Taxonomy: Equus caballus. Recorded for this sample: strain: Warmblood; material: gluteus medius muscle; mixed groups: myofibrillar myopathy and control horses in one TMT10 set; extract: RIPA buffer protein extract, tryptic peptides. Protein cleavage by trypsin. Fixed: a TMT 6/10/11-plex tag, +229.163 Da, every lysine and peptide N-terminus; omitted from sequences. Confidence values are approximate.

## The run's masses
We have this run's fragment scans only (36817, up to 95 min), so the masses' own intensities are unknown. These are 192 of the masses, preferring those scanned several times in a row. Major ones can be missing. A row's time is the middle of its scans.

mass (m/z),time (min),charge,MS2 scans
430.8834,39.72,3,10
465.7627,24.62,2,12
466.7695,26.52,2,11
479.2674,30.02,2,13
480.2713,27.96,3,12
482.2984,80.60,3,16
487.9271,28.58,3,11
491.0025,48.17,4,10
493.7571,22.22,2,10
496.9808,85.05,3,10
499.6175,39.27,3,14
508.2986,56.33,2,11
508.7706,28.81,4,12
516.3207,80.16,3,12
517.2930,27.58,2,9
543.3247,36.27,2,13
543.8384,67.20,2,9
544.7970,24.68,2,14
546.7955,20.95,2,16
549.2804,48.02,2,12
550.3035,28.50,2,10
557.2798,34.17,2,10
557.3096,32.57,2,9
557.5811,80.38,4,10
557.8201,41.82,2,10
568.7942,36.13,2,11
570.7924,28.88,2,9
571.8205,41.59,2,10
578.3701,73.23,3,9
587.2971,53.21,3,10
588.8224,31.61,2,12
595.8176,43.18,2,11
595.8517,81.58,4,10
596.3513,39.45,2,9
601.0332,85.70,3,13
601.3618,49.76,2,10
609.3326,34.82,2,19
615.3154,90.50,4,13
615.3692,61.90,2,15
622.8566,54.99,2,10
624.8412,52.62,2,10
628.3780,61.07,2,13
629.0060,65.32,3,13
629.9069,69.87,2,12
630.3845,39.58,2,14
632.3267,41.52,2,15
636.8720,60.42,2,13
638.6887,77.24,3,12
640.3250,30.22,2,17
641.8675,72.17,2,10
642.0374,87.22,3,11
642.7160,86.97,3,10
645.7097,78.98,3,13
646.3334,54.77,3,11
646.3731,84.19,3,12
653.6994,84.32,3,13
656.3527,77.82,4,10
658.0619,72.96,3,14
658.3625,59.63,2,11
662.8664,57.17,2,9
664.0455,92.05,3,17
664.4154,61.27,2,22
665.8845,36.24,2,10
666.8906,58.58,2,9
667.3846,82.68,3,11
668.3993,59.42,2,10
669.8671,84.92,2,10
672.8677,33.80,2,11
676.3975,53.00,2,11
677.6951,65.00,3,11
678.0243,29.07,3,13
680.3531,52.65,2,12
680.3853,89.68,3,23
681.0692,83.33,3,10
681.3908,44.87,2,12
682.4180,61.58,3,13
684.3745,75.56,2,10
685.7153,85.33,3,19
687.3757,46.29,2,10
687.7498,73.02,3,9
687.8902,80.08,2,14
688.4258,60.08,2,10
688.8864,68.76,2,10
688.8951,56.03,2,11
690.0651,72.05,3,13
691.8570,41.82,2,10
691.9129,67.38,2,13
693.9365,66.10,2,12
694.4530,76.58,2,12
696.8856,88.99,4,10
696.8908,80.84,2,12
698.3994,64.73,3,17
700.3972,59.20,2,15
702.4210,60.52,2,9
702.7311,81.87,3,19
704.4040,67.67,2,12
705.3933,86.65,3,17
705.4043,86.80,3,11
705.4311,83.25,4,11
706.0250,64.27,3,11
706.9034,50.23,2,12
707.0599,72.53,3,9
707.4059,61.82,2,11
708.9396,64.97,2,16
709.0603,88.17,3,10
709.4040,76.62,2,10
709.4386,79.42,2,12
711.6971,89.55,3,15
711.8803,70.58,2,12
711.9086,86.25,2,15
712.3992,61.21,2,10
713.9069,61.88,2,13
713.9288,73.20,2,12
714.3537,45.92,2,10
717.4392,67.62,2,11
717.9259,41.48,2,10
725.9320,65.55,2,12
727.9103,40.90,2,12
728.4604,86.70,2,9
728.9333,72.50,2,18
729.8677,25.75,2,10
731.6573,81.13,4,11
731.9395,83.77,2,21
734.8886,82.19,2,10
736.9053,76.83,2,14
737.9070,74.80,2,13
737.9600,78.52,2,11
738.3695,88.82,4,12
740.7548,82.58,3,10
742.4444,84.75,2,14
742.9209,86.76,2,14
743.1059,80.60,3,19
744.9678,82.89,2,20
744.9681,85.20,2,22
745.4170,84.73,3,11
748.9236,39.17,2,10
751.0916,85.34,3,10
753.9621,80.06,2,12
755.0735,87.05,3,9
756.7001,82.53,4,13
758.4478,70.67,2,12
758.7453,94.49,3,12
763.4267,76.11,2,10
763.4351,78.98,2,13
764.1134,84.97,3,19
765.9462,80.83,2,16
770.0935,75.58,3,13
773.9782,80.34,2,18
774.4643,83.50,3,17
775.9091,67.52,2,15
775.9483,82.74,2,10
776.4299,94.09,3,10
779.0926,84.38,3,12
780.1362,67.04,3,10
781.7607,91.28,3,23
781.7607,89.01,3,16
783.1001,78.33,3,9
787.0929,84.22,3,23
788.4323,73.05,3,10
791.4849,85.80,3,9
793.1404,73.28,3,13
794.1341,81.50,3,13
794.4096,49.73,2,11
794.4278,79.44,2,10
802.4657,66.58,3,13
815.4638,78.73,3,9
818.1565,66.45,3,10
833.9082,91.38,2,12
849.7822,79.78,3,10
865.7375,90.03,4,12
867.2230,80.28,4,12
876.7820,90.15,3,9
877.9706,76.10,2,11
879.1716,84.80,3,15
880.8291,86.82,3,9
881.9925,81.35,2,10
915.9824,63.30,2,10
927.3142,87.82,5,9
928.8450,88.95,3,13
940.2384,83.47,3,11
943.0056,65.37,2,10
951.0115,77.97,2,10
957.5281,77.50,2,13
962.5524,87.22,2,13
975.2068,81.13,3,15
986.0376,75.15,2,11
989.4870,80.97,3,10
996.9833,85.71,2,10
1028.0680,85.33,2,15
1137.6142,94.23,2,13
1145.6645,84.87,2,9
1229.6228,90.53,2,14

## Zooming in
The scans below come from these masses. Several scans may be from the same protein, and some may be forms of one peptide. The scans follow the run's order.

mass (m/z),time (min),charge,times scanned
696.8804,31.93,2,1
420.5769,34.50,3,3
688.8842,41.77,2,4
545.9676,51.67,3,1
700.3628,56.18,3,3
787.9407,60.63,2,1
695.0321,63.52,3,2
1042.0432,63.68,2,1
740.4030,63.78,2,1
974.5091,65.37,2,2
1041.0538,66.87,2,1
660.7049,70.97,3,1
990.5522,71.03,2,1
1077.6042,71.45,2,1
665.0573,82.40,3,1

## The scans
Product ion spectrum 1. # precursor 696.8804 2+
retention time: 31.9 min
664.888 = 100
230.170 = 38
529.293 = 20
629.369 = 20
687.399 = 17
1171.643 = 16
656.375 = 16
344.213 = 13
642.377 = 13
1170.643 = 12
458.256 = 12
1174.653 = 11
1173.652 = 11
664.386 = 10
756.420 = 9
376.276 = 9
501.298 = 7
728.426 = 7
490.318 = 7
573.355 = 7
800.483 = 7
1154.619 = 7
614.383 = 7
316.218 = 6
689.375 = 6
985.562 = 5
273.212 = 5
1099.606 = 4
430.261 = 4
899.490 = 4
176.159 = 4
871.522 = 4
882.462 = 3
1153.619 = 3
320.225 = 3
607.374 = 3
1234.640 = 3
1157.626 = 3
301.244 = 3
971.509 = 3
Possible identities:
* NNAINM[Oxidation]NK, firm
Protein: Nebulin (NEB, F6U1P4)
Peak assignments: 376.28 y1, 490.32 y2, 344.21 b1, 458.26 b2, 529.29 b3, 642.38 b4, 756.42 b5, 573.36 y3-CH4SO, 687.40 y4-CH4SO, 800.48 y5-CH4SO, 871.52 y6-CH4SO, 985.56 y7-CH4SO, 316.22 a1, 430.26 a2, 501.30 a3, 614.38 a4, 728.43 a5, 664.89 precursor-CH4SO^2, 230.17 whole tag

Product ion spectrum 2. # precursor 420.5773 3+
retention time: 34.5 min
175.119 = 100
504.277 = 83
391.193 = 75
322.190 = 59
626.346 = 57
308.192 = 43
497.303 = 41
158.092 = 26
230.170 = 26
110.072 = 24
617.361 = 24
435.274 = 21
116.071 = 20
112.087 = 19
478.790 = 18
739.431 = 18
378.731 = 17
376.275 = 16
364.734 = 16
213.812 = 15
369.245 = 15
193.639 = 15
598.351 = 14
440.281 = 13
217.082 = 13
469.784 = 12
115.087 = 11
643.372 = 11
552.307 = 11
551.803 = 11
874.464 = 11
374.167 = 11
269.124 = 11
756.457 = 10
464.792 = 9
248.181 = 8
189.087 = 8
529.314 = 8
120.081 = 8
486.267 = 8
Possible identities:
* RAGEILSER, firm
Protein: Nebulin (NEB, F6U1P4)
Peak assignments: 175.12 y1, 391.19 y3, 504.28 y4, 617.36 y5, 874.46 y8, 193.64 b1^2, 643.37 b4, 322.19 b4^2, 756.46 b5, 378.73 b5^2, 435.27 b6^2, 478.79 b7^2, 158.09 y1-NH3, 374.17 y3-NH3, 486.27 y4-H2O, 440.28 b2-NH3, 497.30 b3-NH3, 626.35 b4-NH3, 739.43 b5-NH3, 469.78 b7-H2O^2, 189.09 internal-SE-CO, 217.08 internal-SE, 112.09 immonium R-NH3, 230.17 whole tag

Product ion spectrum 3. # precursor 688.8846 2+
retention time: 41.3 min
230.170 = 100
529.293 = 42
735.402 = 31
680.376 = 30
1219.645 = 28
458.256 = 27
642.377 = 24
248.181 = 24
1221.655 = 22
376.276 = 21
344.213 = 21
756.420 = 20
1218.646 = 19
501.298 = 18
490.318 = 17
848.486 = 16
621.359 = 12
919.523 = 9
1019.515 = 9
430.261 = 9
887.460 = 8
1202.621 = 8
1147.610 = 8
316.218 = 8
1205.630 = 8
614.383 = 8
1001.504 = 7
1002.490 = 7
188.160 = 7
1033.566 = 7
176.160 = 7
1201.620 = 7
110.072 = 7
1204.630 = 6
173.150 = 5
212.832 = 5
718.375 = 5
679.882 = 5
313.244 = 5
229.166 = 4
Compared with scan 1, this peptide measures about 15.99 Da lighter. Recurring here: that scan's b1, b2, b3, b4, b5, y1 and y2.
Possible identities:
* NNAINMNK, firm
Protein: Nebulin (NEB, F6U1P4)
Peak assignments: 376.28 y1, 490.32 y2, 621.36 y3, 735.40 y4, 848.49 y5, 919.52 y6, 1033.57 y7, 344.21 b1, 458.26 b2, 529.29 b3, 642.38 b4, 756.42 b5, 887.46 b6, 1001.50 b7, 718.38 y4-NH3, 316.22 a1, 430.26 a2, 501.30 a3, 614.38 a4, 679.88 precursor-H2O^2, 680.38 precursor-NH3^2, 230.17 whole tag, 1002.49 b7 M+1

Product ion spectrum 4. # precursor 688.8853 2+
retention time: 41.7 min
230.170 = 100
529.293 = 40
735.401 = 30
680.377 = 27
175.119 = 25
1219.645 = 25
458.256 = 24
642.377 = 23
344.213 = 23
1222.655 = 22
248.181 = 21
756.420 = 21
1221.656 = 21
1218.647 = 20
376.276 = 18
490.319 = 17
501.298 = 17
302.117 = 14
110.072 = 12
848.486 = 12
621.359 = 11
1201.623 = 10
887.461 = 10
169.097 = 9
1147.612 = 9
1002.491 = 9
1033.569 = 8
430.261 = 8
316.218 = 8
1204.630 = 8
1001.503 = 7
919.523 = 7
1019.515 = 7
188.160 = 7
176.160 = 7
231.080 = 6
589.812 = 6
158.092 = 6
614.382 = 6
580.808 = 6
The same precursor as scan 3 and at about the same time. Shared peaks include scan 3's b7, y1, y2, y3, y4, y5, y6 and y7.
Possible identities:
* NNAINMNK, firm
Protein: Nebulin (NEB, F6U1P4)
Peak assignments: 376.28 y1, 490.32 y2, 621.36 y3, 735.40 y4, 848.49 y5, 919.52 y6, 1033.57 y7, 344.21 b1, 458.26 b2, 529.29 b3, 642.38 b4, 756.42 b5, 887.46 b6, 1001.50 b7, 316.22 a1, 430.26 a2, 501.30 a3, 614.38 a4, 680.38 precursor-NH3^2, 230.17 whole tag, 1002.49 b7 M+1

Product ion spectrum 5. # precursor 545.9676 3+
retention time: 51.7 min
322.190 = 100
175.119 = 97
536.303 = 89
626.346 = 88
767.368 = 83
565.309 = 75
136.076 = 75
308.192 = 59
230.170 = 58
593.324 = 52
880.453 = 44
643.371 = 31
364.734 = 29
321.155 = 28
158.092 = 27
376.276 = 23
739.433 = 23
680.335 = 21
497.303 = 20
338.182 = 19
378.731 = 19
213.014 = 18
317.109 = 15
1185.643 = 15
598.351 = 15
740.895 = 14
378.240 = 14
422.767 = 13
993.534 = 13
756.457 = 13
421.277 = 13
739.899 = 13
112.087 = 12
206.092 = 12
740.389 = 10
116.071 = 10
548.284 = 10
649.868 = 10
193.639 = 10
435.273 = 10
Possible identities:
* RAGEILSDNLYR, firm
Protein: Nebulin (NEB, F6U1P4)
Peak assignments: 175.12 y1, 338.18 y2, 565.31 y4, 680.34 y5, 767.37 y6, 880.45 y7, 993.53 y8, 193.64 b1^2, 643.37 b4, 322.19 b4^2, 756.46 b5, 378.73 b5^2, 435.27 b6^2, 536.30 b8^2, 1185.64 b9, 593.32 b9^2, 649.87 b10^2, 158.09 y1-NH3, 321.16 y2-NH3, 548.28 y4-NH3, 497.30 b3-NH3, 626.35 b4-NH3, 739.43 b5-NH3, 317.11 internal-SDN, 112.09 immonium R-NH3, 136.08 immonium Y, 230.17 whole tag

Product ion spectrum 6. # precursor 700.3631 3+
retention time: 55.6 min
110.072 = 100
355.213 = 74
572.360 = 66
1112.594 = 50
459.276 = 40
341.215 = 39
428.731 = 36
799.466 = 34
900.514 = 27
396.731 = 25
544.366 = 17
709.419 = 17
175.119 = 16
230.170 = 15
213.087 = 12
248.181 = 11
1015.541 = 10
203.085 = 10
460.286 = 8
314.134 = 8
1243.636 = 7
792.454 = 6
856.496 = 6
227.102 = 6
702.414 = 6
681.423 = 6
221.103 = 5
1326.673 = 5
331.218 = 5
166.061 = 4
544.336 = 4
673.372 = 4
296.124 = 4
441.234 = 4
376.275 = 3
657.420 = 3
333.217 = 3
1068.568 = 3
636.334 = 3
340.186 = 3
Possible identities:
* TQIHM[Oxidation]MPDTPEITLAR, firm
Protein: Nebulin (NEB, F6U1P4)
Peak assignments: 175.12 y1, 460.29 y4, 702.41 y6, 799.47 y7, 900.51 y8, 1015.54 y9, 1112.59 y10, 1243.64 y11, 331.22 b1, 459.28 b2, 572.36 b3, 709.42 b4, 355.21 b4^2, 428.73 b5^2, 1326.67 y12-CH4SO, 792.45 b5-CH4SO, 544.37 a3, 681.42 a4, 213.09 internal-PD, 227.10 internal-PE, 296.12 internal-PDT-H2O, 314.13 internal-PDT, 340.19 internal-PEI, 441.23 internal-TPEI, 110.07 immonium H, 230.17 whole tag

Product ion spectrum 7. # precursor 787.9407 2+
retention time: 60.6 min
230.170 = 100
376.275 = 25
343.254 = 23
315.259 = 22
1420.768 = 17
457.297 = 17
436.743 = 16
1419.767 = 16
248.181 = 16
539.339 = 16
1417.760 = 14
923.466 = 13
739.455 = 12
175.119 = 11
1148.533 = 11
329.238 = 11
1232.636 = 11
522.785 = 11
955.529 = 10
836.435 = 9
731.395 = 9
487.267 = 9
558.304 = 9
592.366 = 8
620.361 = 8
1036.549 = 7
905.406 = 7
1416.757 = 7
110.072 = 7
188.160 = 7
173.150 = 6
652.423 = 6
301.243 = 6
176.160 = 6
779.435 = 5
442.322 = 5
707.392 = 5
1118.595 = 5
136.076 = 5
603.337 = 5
Possible identities:
* INYSESLYK, firm
Protein: Nebulin (NEB, F6U1P4)
Peak assignments: 376.28 y1, 539.34 y2, 652.42 y3, 739.46 y4, 955.53 y6, 1118.60 y7, 1232.64 y8, 343.25 b1, 457.30 b2, 620.36 b3, 707.39 b4, 836.44 b5, 923.47 b6, 1036.55 b7, 603.34 b3-NH3, 315.26 a1, 592.37 a3, 779.44 precursor-NH3^2, 136.08 immonium Y, 230.17 whole tag

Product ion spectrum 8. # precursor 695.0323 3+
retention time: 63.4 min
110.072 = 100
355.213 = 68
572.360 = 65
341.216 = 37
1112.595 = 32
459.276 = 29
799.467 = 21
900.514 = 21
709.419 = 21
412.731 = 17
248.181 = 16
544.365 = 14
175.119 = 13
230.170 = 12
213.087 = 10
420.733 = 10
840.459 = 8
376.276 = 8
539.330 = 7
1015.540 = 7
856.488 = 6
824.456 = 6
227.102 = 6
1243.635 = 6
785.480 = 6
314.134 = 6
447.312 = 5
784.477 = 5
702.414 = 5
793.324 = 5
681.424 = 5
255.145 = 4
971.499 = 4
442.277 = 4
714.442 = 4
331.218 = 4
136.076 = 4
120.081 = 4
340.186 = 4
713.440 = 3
Compared with scan 6, this peptide measures about 15.99 Da lighter. Recurring here: scan 6's b4^2, y1, y6, y7, y8, y9, y10 and y11. Moved by the same mass, divided by the ion's charge: that scan's b5^2 to 420.73.
Possible identities:
* TQIHMMPDTPEITLAR, firm
Protein: Nebulin (NEB, F6U1P4)
Peak assignments: 175.12 y1, 702.41 y6, 799.47 y7, 900.51 y8, 1015.54 y9, 1112.60 y10, 1243.64 y11, 331.22 b1, 459.28 b2, 572.36 b3, 709.42 b4, 355.21 b4^2, 840.46 b5, 420.73 b5^2, 971.50 b6, 442.28 y4-H2O, 544.37 a3, 681.42 a4, 213.09 internal-PD, 227.10 internal-PE, 314.13 internal-PDT, 340.19 internal-PEI, 110.07 immonium H, 230.17 whole tag

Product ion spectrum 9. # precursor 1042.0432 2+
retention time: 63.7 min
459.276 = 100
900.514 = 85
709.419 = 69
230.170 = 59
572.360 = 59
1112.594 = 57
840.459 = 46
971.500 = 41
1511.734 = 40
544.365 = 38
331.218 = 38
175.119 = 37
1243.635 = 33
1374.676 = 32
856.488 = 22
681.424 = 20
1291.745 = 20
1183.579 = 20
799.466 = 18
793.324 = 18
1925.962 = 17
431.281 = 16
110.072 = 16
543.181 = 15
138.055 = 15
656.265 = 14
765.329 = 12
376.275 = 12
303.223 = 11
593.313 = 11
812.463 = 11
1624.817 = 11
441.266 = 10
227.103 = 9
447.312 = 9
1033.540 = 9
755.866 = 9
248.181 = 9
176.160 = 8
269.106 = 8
The same neutral mass as scan 8, at another charge and at about the same time. Recurring here: that scan's b4, b5, b6, y1, y7, y8, y10 and y11.
Possible identities:
* TQIHMMPDTPEITLAR, firm
Protein: Nebulin (NEB, F6U1P4)
Peak assignments: 175.12 y1, 799.47 y7, 900.51 y8, 1112.59 y10, 1243.64 y11, 1374.68 y12, 1511.73 y13, 1624.82 y14, 331.22 b1, 459.28 b2, 572.36 b3, 709.42 b4, 840.46 b5, 971.50 b6, 1183.58 b8, 755.87 b11^2, 441.27 b2-H2O, 303.22 a1, 431.28 a2, 544.37 a3, 681.42 a4, 812.46 a5, 1033.54 precursor-NH3^2, 227.10 internal-PE, 269.11 internal-HM, 110.07 immonium H, 230.17 whole tag

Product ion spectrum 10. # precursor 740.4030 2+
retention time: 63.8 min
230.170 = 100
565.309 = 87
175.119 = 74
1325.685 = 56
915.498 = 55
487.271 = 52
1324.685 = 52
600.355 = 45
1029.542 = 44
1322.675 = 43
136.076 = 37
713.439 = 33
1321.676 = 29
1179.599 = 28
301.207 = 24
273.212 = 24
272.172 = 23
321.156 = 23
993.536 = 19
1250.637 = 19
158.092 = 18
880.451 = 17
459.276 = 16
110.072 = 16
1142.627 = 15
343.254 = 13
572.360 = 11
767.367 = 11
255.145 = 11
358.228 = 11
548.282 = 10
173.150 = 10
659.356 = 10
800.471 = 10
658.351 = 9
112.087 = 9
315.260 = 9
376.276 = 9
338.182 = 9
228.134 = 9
Compared with scan 5, this peptide measures about 156.09 Da lighter. The peaks in common include scan 5's y1, y2, y4, y6, y7 and y8. Moved by the same mass: scan 5's b4 to 487.27 (b3 here), b5 to 600.36 (b4 here), b9 to 1029.54 (b8 here).
Possible identities:
* AGEILSDNLYR, firm
Protein: Nebulin (NEB, F6U1P4)
Peak assignments: 175.12 y1, 338.18 y2, 565.31 y4, 767.37 y6, 880.45 y7, 993.54 y8, 1179.60 y10, 301.21 b1, 358.23 b2, 487.27 b3, 600.36 b4, 713.44 b5, 800.47 b6, 915.50 b7, 1029.54 b8, 1142.63 b9, 158.09 y1-NH3, 321.16 y2-NH3, 548.28 y4-NH3, 273.21 a1, 459.28 a3, 572.36 a4, 228.13 internal-NL, 112.09 immonium R-NH3, 136.08 immonium Y, 230.17 whole tag

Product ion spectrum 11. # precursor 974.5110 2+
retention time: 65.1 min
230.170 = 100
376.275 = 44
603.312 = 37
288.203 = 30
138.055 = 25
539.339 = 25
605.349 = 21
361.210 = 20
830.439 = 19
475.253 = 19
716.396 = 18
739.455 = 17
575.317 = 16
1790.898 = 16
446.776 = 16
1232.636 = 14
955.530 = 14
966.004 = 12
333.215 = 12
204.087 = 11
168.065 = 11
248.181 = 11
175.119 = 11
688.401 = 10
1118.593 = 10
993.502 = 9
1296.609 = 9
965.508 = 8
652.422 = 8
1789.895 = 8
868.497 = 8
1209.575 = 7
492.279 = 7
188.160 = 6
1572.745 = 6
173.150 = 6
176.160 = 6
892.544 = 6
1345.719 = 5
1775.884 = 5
Against scan 7, this peptide measures about 373.14 Da heavier. Shared peaks include that scan's y1, y2, y3, y4, y6, y7 and y8. Moved by the same mass: scan 7's b1 to 716.40 (b4 here), b2 to 830.44 (b5 here), b3 to 993.50 (b6 here), b5 to 1209.58 (b8 here), b6 to 1296.61 (b9 here).
Possible identities:
* MNQINYSESLYK, firm
Protein: Nebulin (NEB, F6U1P4)
Peak assignments: 376.28 y1, 539.34 y2, 652.42 y3, 739.46 y4, 868.50 y5, 955.53 y6, 1118.59 y7, 1232.64 y8, 1345.72 y9, 361.21 b1, 475.25 b2, 603.31 b3, 716.40 b4, 830.44 b5, 993.50 b6, 1209.58 b8, 1296.61 b9, 1572.75 b11, 333.22 a1, 575.32 a3, 688.40 a4, 965.51 precursor-H2O^2, 966.00 precursor-NH3^2, 230.17 whole tag

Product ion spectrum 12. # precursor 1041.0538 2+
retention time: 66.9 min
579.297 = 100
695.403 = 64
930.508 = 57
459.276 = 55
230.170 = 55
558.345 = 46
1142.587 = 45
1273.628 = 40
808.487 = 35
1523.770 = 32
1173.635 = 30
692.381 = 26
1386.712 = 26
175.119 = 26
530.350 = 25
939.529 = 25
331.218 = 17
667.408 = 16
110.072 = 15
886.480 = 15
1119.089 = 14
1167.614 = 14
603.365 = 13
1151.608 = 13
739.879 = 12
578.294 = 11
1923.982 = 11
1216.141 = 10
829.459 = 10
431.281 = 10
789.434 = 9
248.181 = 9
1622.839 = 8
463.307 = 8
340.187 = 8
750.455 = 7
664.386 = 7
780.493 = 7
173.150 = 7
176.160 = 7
Possible identities:
* TQVHIMPDTPEIMLAR, firm
Protein: Nebulin (NEB, F6U1P4)
Peak assignments: 175.12 y1, 603.37 y5, 829.46 y7, 930.51 y8, 1142.59 y10, 1273.63 y11, 1386.71 y12, 1523.77 y13, 1622.84 y14, 331.22 b1, 459.28 b2, 558.35 b3, 695.40 b4, 808.49 b5, 939.53 b6, 1151.61 b8, 739.88 b11^2, 431.28 a2, 530.35 a3, 667.41 a4, 780.49 a5, 340.19 internal-PEI, 110.07 immonium H, 230.17 whole tag
Likely interfering peptide: SFDIPPPPMDEKHPYYSSISK (3+, m/z 1041.54): 463.31 y2, 579.30 b3, 692.38 b4, 750.46 y5, 789.43 b5, 886.48 b6, 1173.64 y8

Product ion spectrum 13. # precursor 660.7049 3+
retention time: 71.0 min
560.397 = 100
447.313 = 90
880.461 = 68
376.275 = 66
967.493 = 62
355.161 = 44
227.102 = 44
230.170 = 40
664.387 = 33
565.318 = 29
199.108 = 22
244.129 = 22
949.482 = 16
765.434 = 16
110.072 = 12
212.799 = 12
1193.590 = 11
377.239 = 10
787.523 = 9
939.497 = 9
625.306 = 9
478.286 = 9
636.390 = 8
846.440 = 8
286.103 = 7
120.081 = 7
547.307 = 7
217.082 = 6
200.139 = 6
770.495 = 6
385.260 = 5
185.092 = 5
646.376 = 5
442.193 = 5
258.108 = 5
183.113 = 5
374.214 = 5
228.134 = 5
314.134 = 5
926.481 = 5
Possible identities:
* FTSVTDSPEQVLAK, firm
Protein: Nebulin (NEB, F6U1P4)
Peak assignments: 376.28 y1, 447.31 y2, 560.40 y3, 787.52 y5, 377.24 b1, 478.29 b2, 565.32 b3, 664.39 b4, 765.43 b5, 880.46 b6, 967.49 b7, 1193.59 b9, 770.50 y5-NH3, 547.31 b3-H2O, 646.38 b4-H2O, 949.48 b7-H2O, 636.39 a4, 939.50 a7, 185.09 internal-SP, 199.11 internal-PE-CO, 200.14 internal-QV-CO, 217.08 internal-TD, 227.10 internal-PE, 228.13 internal-QV, 258.11 internal-EQ, 314.13 internal-SPE, 355.16 internal-PEQ, 442.19 internal-SPEQ, 120.08 immonium F, 230.17 whole tag

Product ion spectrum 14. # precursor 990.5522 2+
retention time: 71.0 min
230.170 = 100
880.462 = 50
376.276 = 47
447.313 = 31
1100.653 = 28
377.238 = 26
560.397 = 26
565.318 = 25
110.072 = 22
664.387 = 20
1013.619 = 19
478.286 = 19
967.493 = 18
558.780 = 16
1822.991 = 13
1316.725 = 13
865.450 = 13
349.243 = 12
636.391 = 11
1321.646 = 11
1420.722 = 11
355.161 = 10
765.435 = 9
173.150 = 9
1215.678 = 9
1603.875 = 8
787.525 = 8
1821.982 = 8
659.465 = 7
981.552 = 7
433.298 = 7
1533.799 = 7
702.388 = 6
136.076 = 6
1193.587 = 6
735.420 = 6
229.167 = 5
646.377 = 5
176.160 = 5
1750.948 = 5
The same neutral mass as scan 13, at another charge and at about the same time. The peaks in common include scan 13's b5, b6, b7, b9, y1, y2, y3 and y5.
Possible identities:
* FTSVTDSPEQVLAK, firm
Protein: Nebulin (NEB, F6U1P4)
Peak assignments: 376.28 y1, 447.31 y2, 560.40 y3, 659.47 y4, 787.53 y5, 1013.62 y7, 1100.65 y8, 1215.68 y9, 1316.73 y10, 1603.88 y13, 377.24 b1, 478.29 b2, 565.32 b3, 664.39 b4, 765.44 b5, 880.46 b6, 967.49 b7, 1193.59 b9, 1321.65 b10, 1420.72 b11, 1533.80 b12, 646.38 b4-H2O, 349.24 a1, 636.39 a4, 981.55 precursor-H2O^2, 355.16 internal-PEQ, 230.17 whole tag

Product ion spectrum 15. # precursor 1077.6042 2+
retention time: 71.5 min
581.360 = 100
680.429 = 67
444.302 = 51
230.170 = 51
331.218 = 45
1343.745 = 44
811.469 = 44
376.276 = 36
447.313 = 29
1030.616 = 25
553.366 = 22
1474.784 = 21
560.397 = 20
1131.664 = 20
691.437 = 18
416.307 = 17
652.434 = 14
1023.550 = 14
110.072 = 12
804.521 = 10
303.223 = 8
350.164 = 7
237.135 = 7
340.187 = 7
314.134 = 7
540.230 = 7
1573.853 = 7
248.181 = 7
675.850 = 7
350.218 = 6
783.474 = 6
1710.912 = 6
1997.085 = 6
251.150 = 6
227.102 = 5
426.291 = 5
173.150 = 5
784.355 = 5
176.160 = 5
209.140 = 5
Possible identities:
* TIHVMPDTPEIMLAK, firm
Protein: Nebulin (NEB, F6U1P4)
Peak assignments: 376.28 y1, 447.31 y2, 560.40 y3, 691.44 y4, 804.52 y5, 1030.62 y7, 1131.66 y8, 1343.75 y10, 1474.78 y11, 1573.85 y12, 1710.91 y13, 331.22 b1, 444.30 b2, 581.36 b3, 680.43 b4, 811.47 b5, 1023.55 b7, 675.85 b10^2, 426.29 b2-H2O, 303.22 a1, 416.31 a2, 553.37 a3, 652.43 a4, 783.47 a5, 209.14 internal-HV-CO, 227.10 internal-PE, 237.14 internal-HV, 251.15 internal-IH, 314.13 internal-PDT, 340.19 internal-PEI, 350.22 internal-IHV, 540.23 internal-PDTPE, 110.07 immonium H, 230.17 whole tag

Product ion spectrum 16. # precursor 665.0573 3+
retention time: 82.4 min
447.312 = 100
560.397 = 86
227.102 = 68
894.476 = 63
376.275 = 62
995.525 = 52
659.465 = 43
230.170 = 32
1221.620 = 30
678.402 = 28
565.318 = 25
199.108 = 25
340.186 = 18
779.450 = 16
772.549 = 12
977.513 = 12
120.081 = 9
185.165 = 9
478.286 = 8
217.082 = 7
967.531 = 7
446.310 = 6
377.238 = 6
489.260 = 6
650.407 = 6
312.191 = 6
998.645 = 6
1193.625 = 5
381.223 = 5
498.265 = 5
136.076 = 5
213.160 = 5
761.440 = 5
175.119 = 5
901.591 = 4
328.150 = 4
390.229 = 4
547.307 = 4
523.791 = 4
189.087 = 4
Possible identities:
* FTSITDTPEIVLAK, firm
Protein: Nebulin (NEB, F6U1P4)
Peak assignments: 376.28 y1, 447.31 y2, 560.40 y3, 659.47 y4, 772.55 y5, 901.59 y6, 998.65 y7, 377.24 b1, 478.29 b2, 565.32 b3, 678.40 b4, 779.45 b5, 894.48 b6, 995.53 b7, 1221.62 b9, 547.31 b3-H2O, 761.44 b5-H2O, 977.51 b7-H2O, 650.41 a4, 967.53 a7, 1193.63 a9, 185.17 internal-IV-CO, 189.09 internal-TS, 199.11 internal-TP, 213.16 internal-IV, 217.08 internal-TD, 227.10 internal-PE, 328.15 internal-TPE, 340.19 internal-PEI, 120.08 immonium F, 230.17 whole tag

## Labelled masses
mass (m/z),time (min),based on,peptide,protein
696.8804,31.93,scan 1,NNAINM[Oxidation]NK,NEB
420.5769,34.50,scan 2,RAGEILSER,NEB
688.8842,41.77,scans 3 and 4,NNAINMNK,NEB
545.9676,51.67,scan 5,RAGEILSDNLYR,NEB
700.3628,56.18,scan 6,TQIHM[Oxidation]MPDTPEITLAR,NEB
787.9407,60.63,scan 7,INYSESLYK,NEB
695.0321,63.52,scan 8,TQIHMMPDTPEITLAR,NEB
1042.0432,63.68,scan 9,TQIHMMPDTPEITLAR,NEB
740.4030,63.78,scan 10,AGEILSDNLYR,NEB
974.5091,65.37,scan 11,MNQINYSESLYK,NEB
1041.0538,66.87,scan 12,TQVHIMPDTPEIMLAR,NEB
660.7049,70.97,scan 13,FTSVTDSPEQVLAK,NEB
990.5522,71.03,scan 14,FTSVTDSPEQVLAK,NEB
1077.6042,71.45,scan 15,TIHVMPDTPEIMLAK,NEB
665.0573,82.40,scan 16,FTSITDTPEIVLAK,NEB

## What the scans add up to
- Scans 1, 2, 3, 4, 5, 6, 7, 8, 9, 10, 11, 12, 13, 14, 15 and 16: 11 peptides of Nebulin (NEB, F6U1P4). These scans cover residues 2971-2998, 3162-3173, 3195-3202, 3457-3472, 3667-3680, 3701-3715, 3891-3899 and 3910-3923 of its 8067 residues.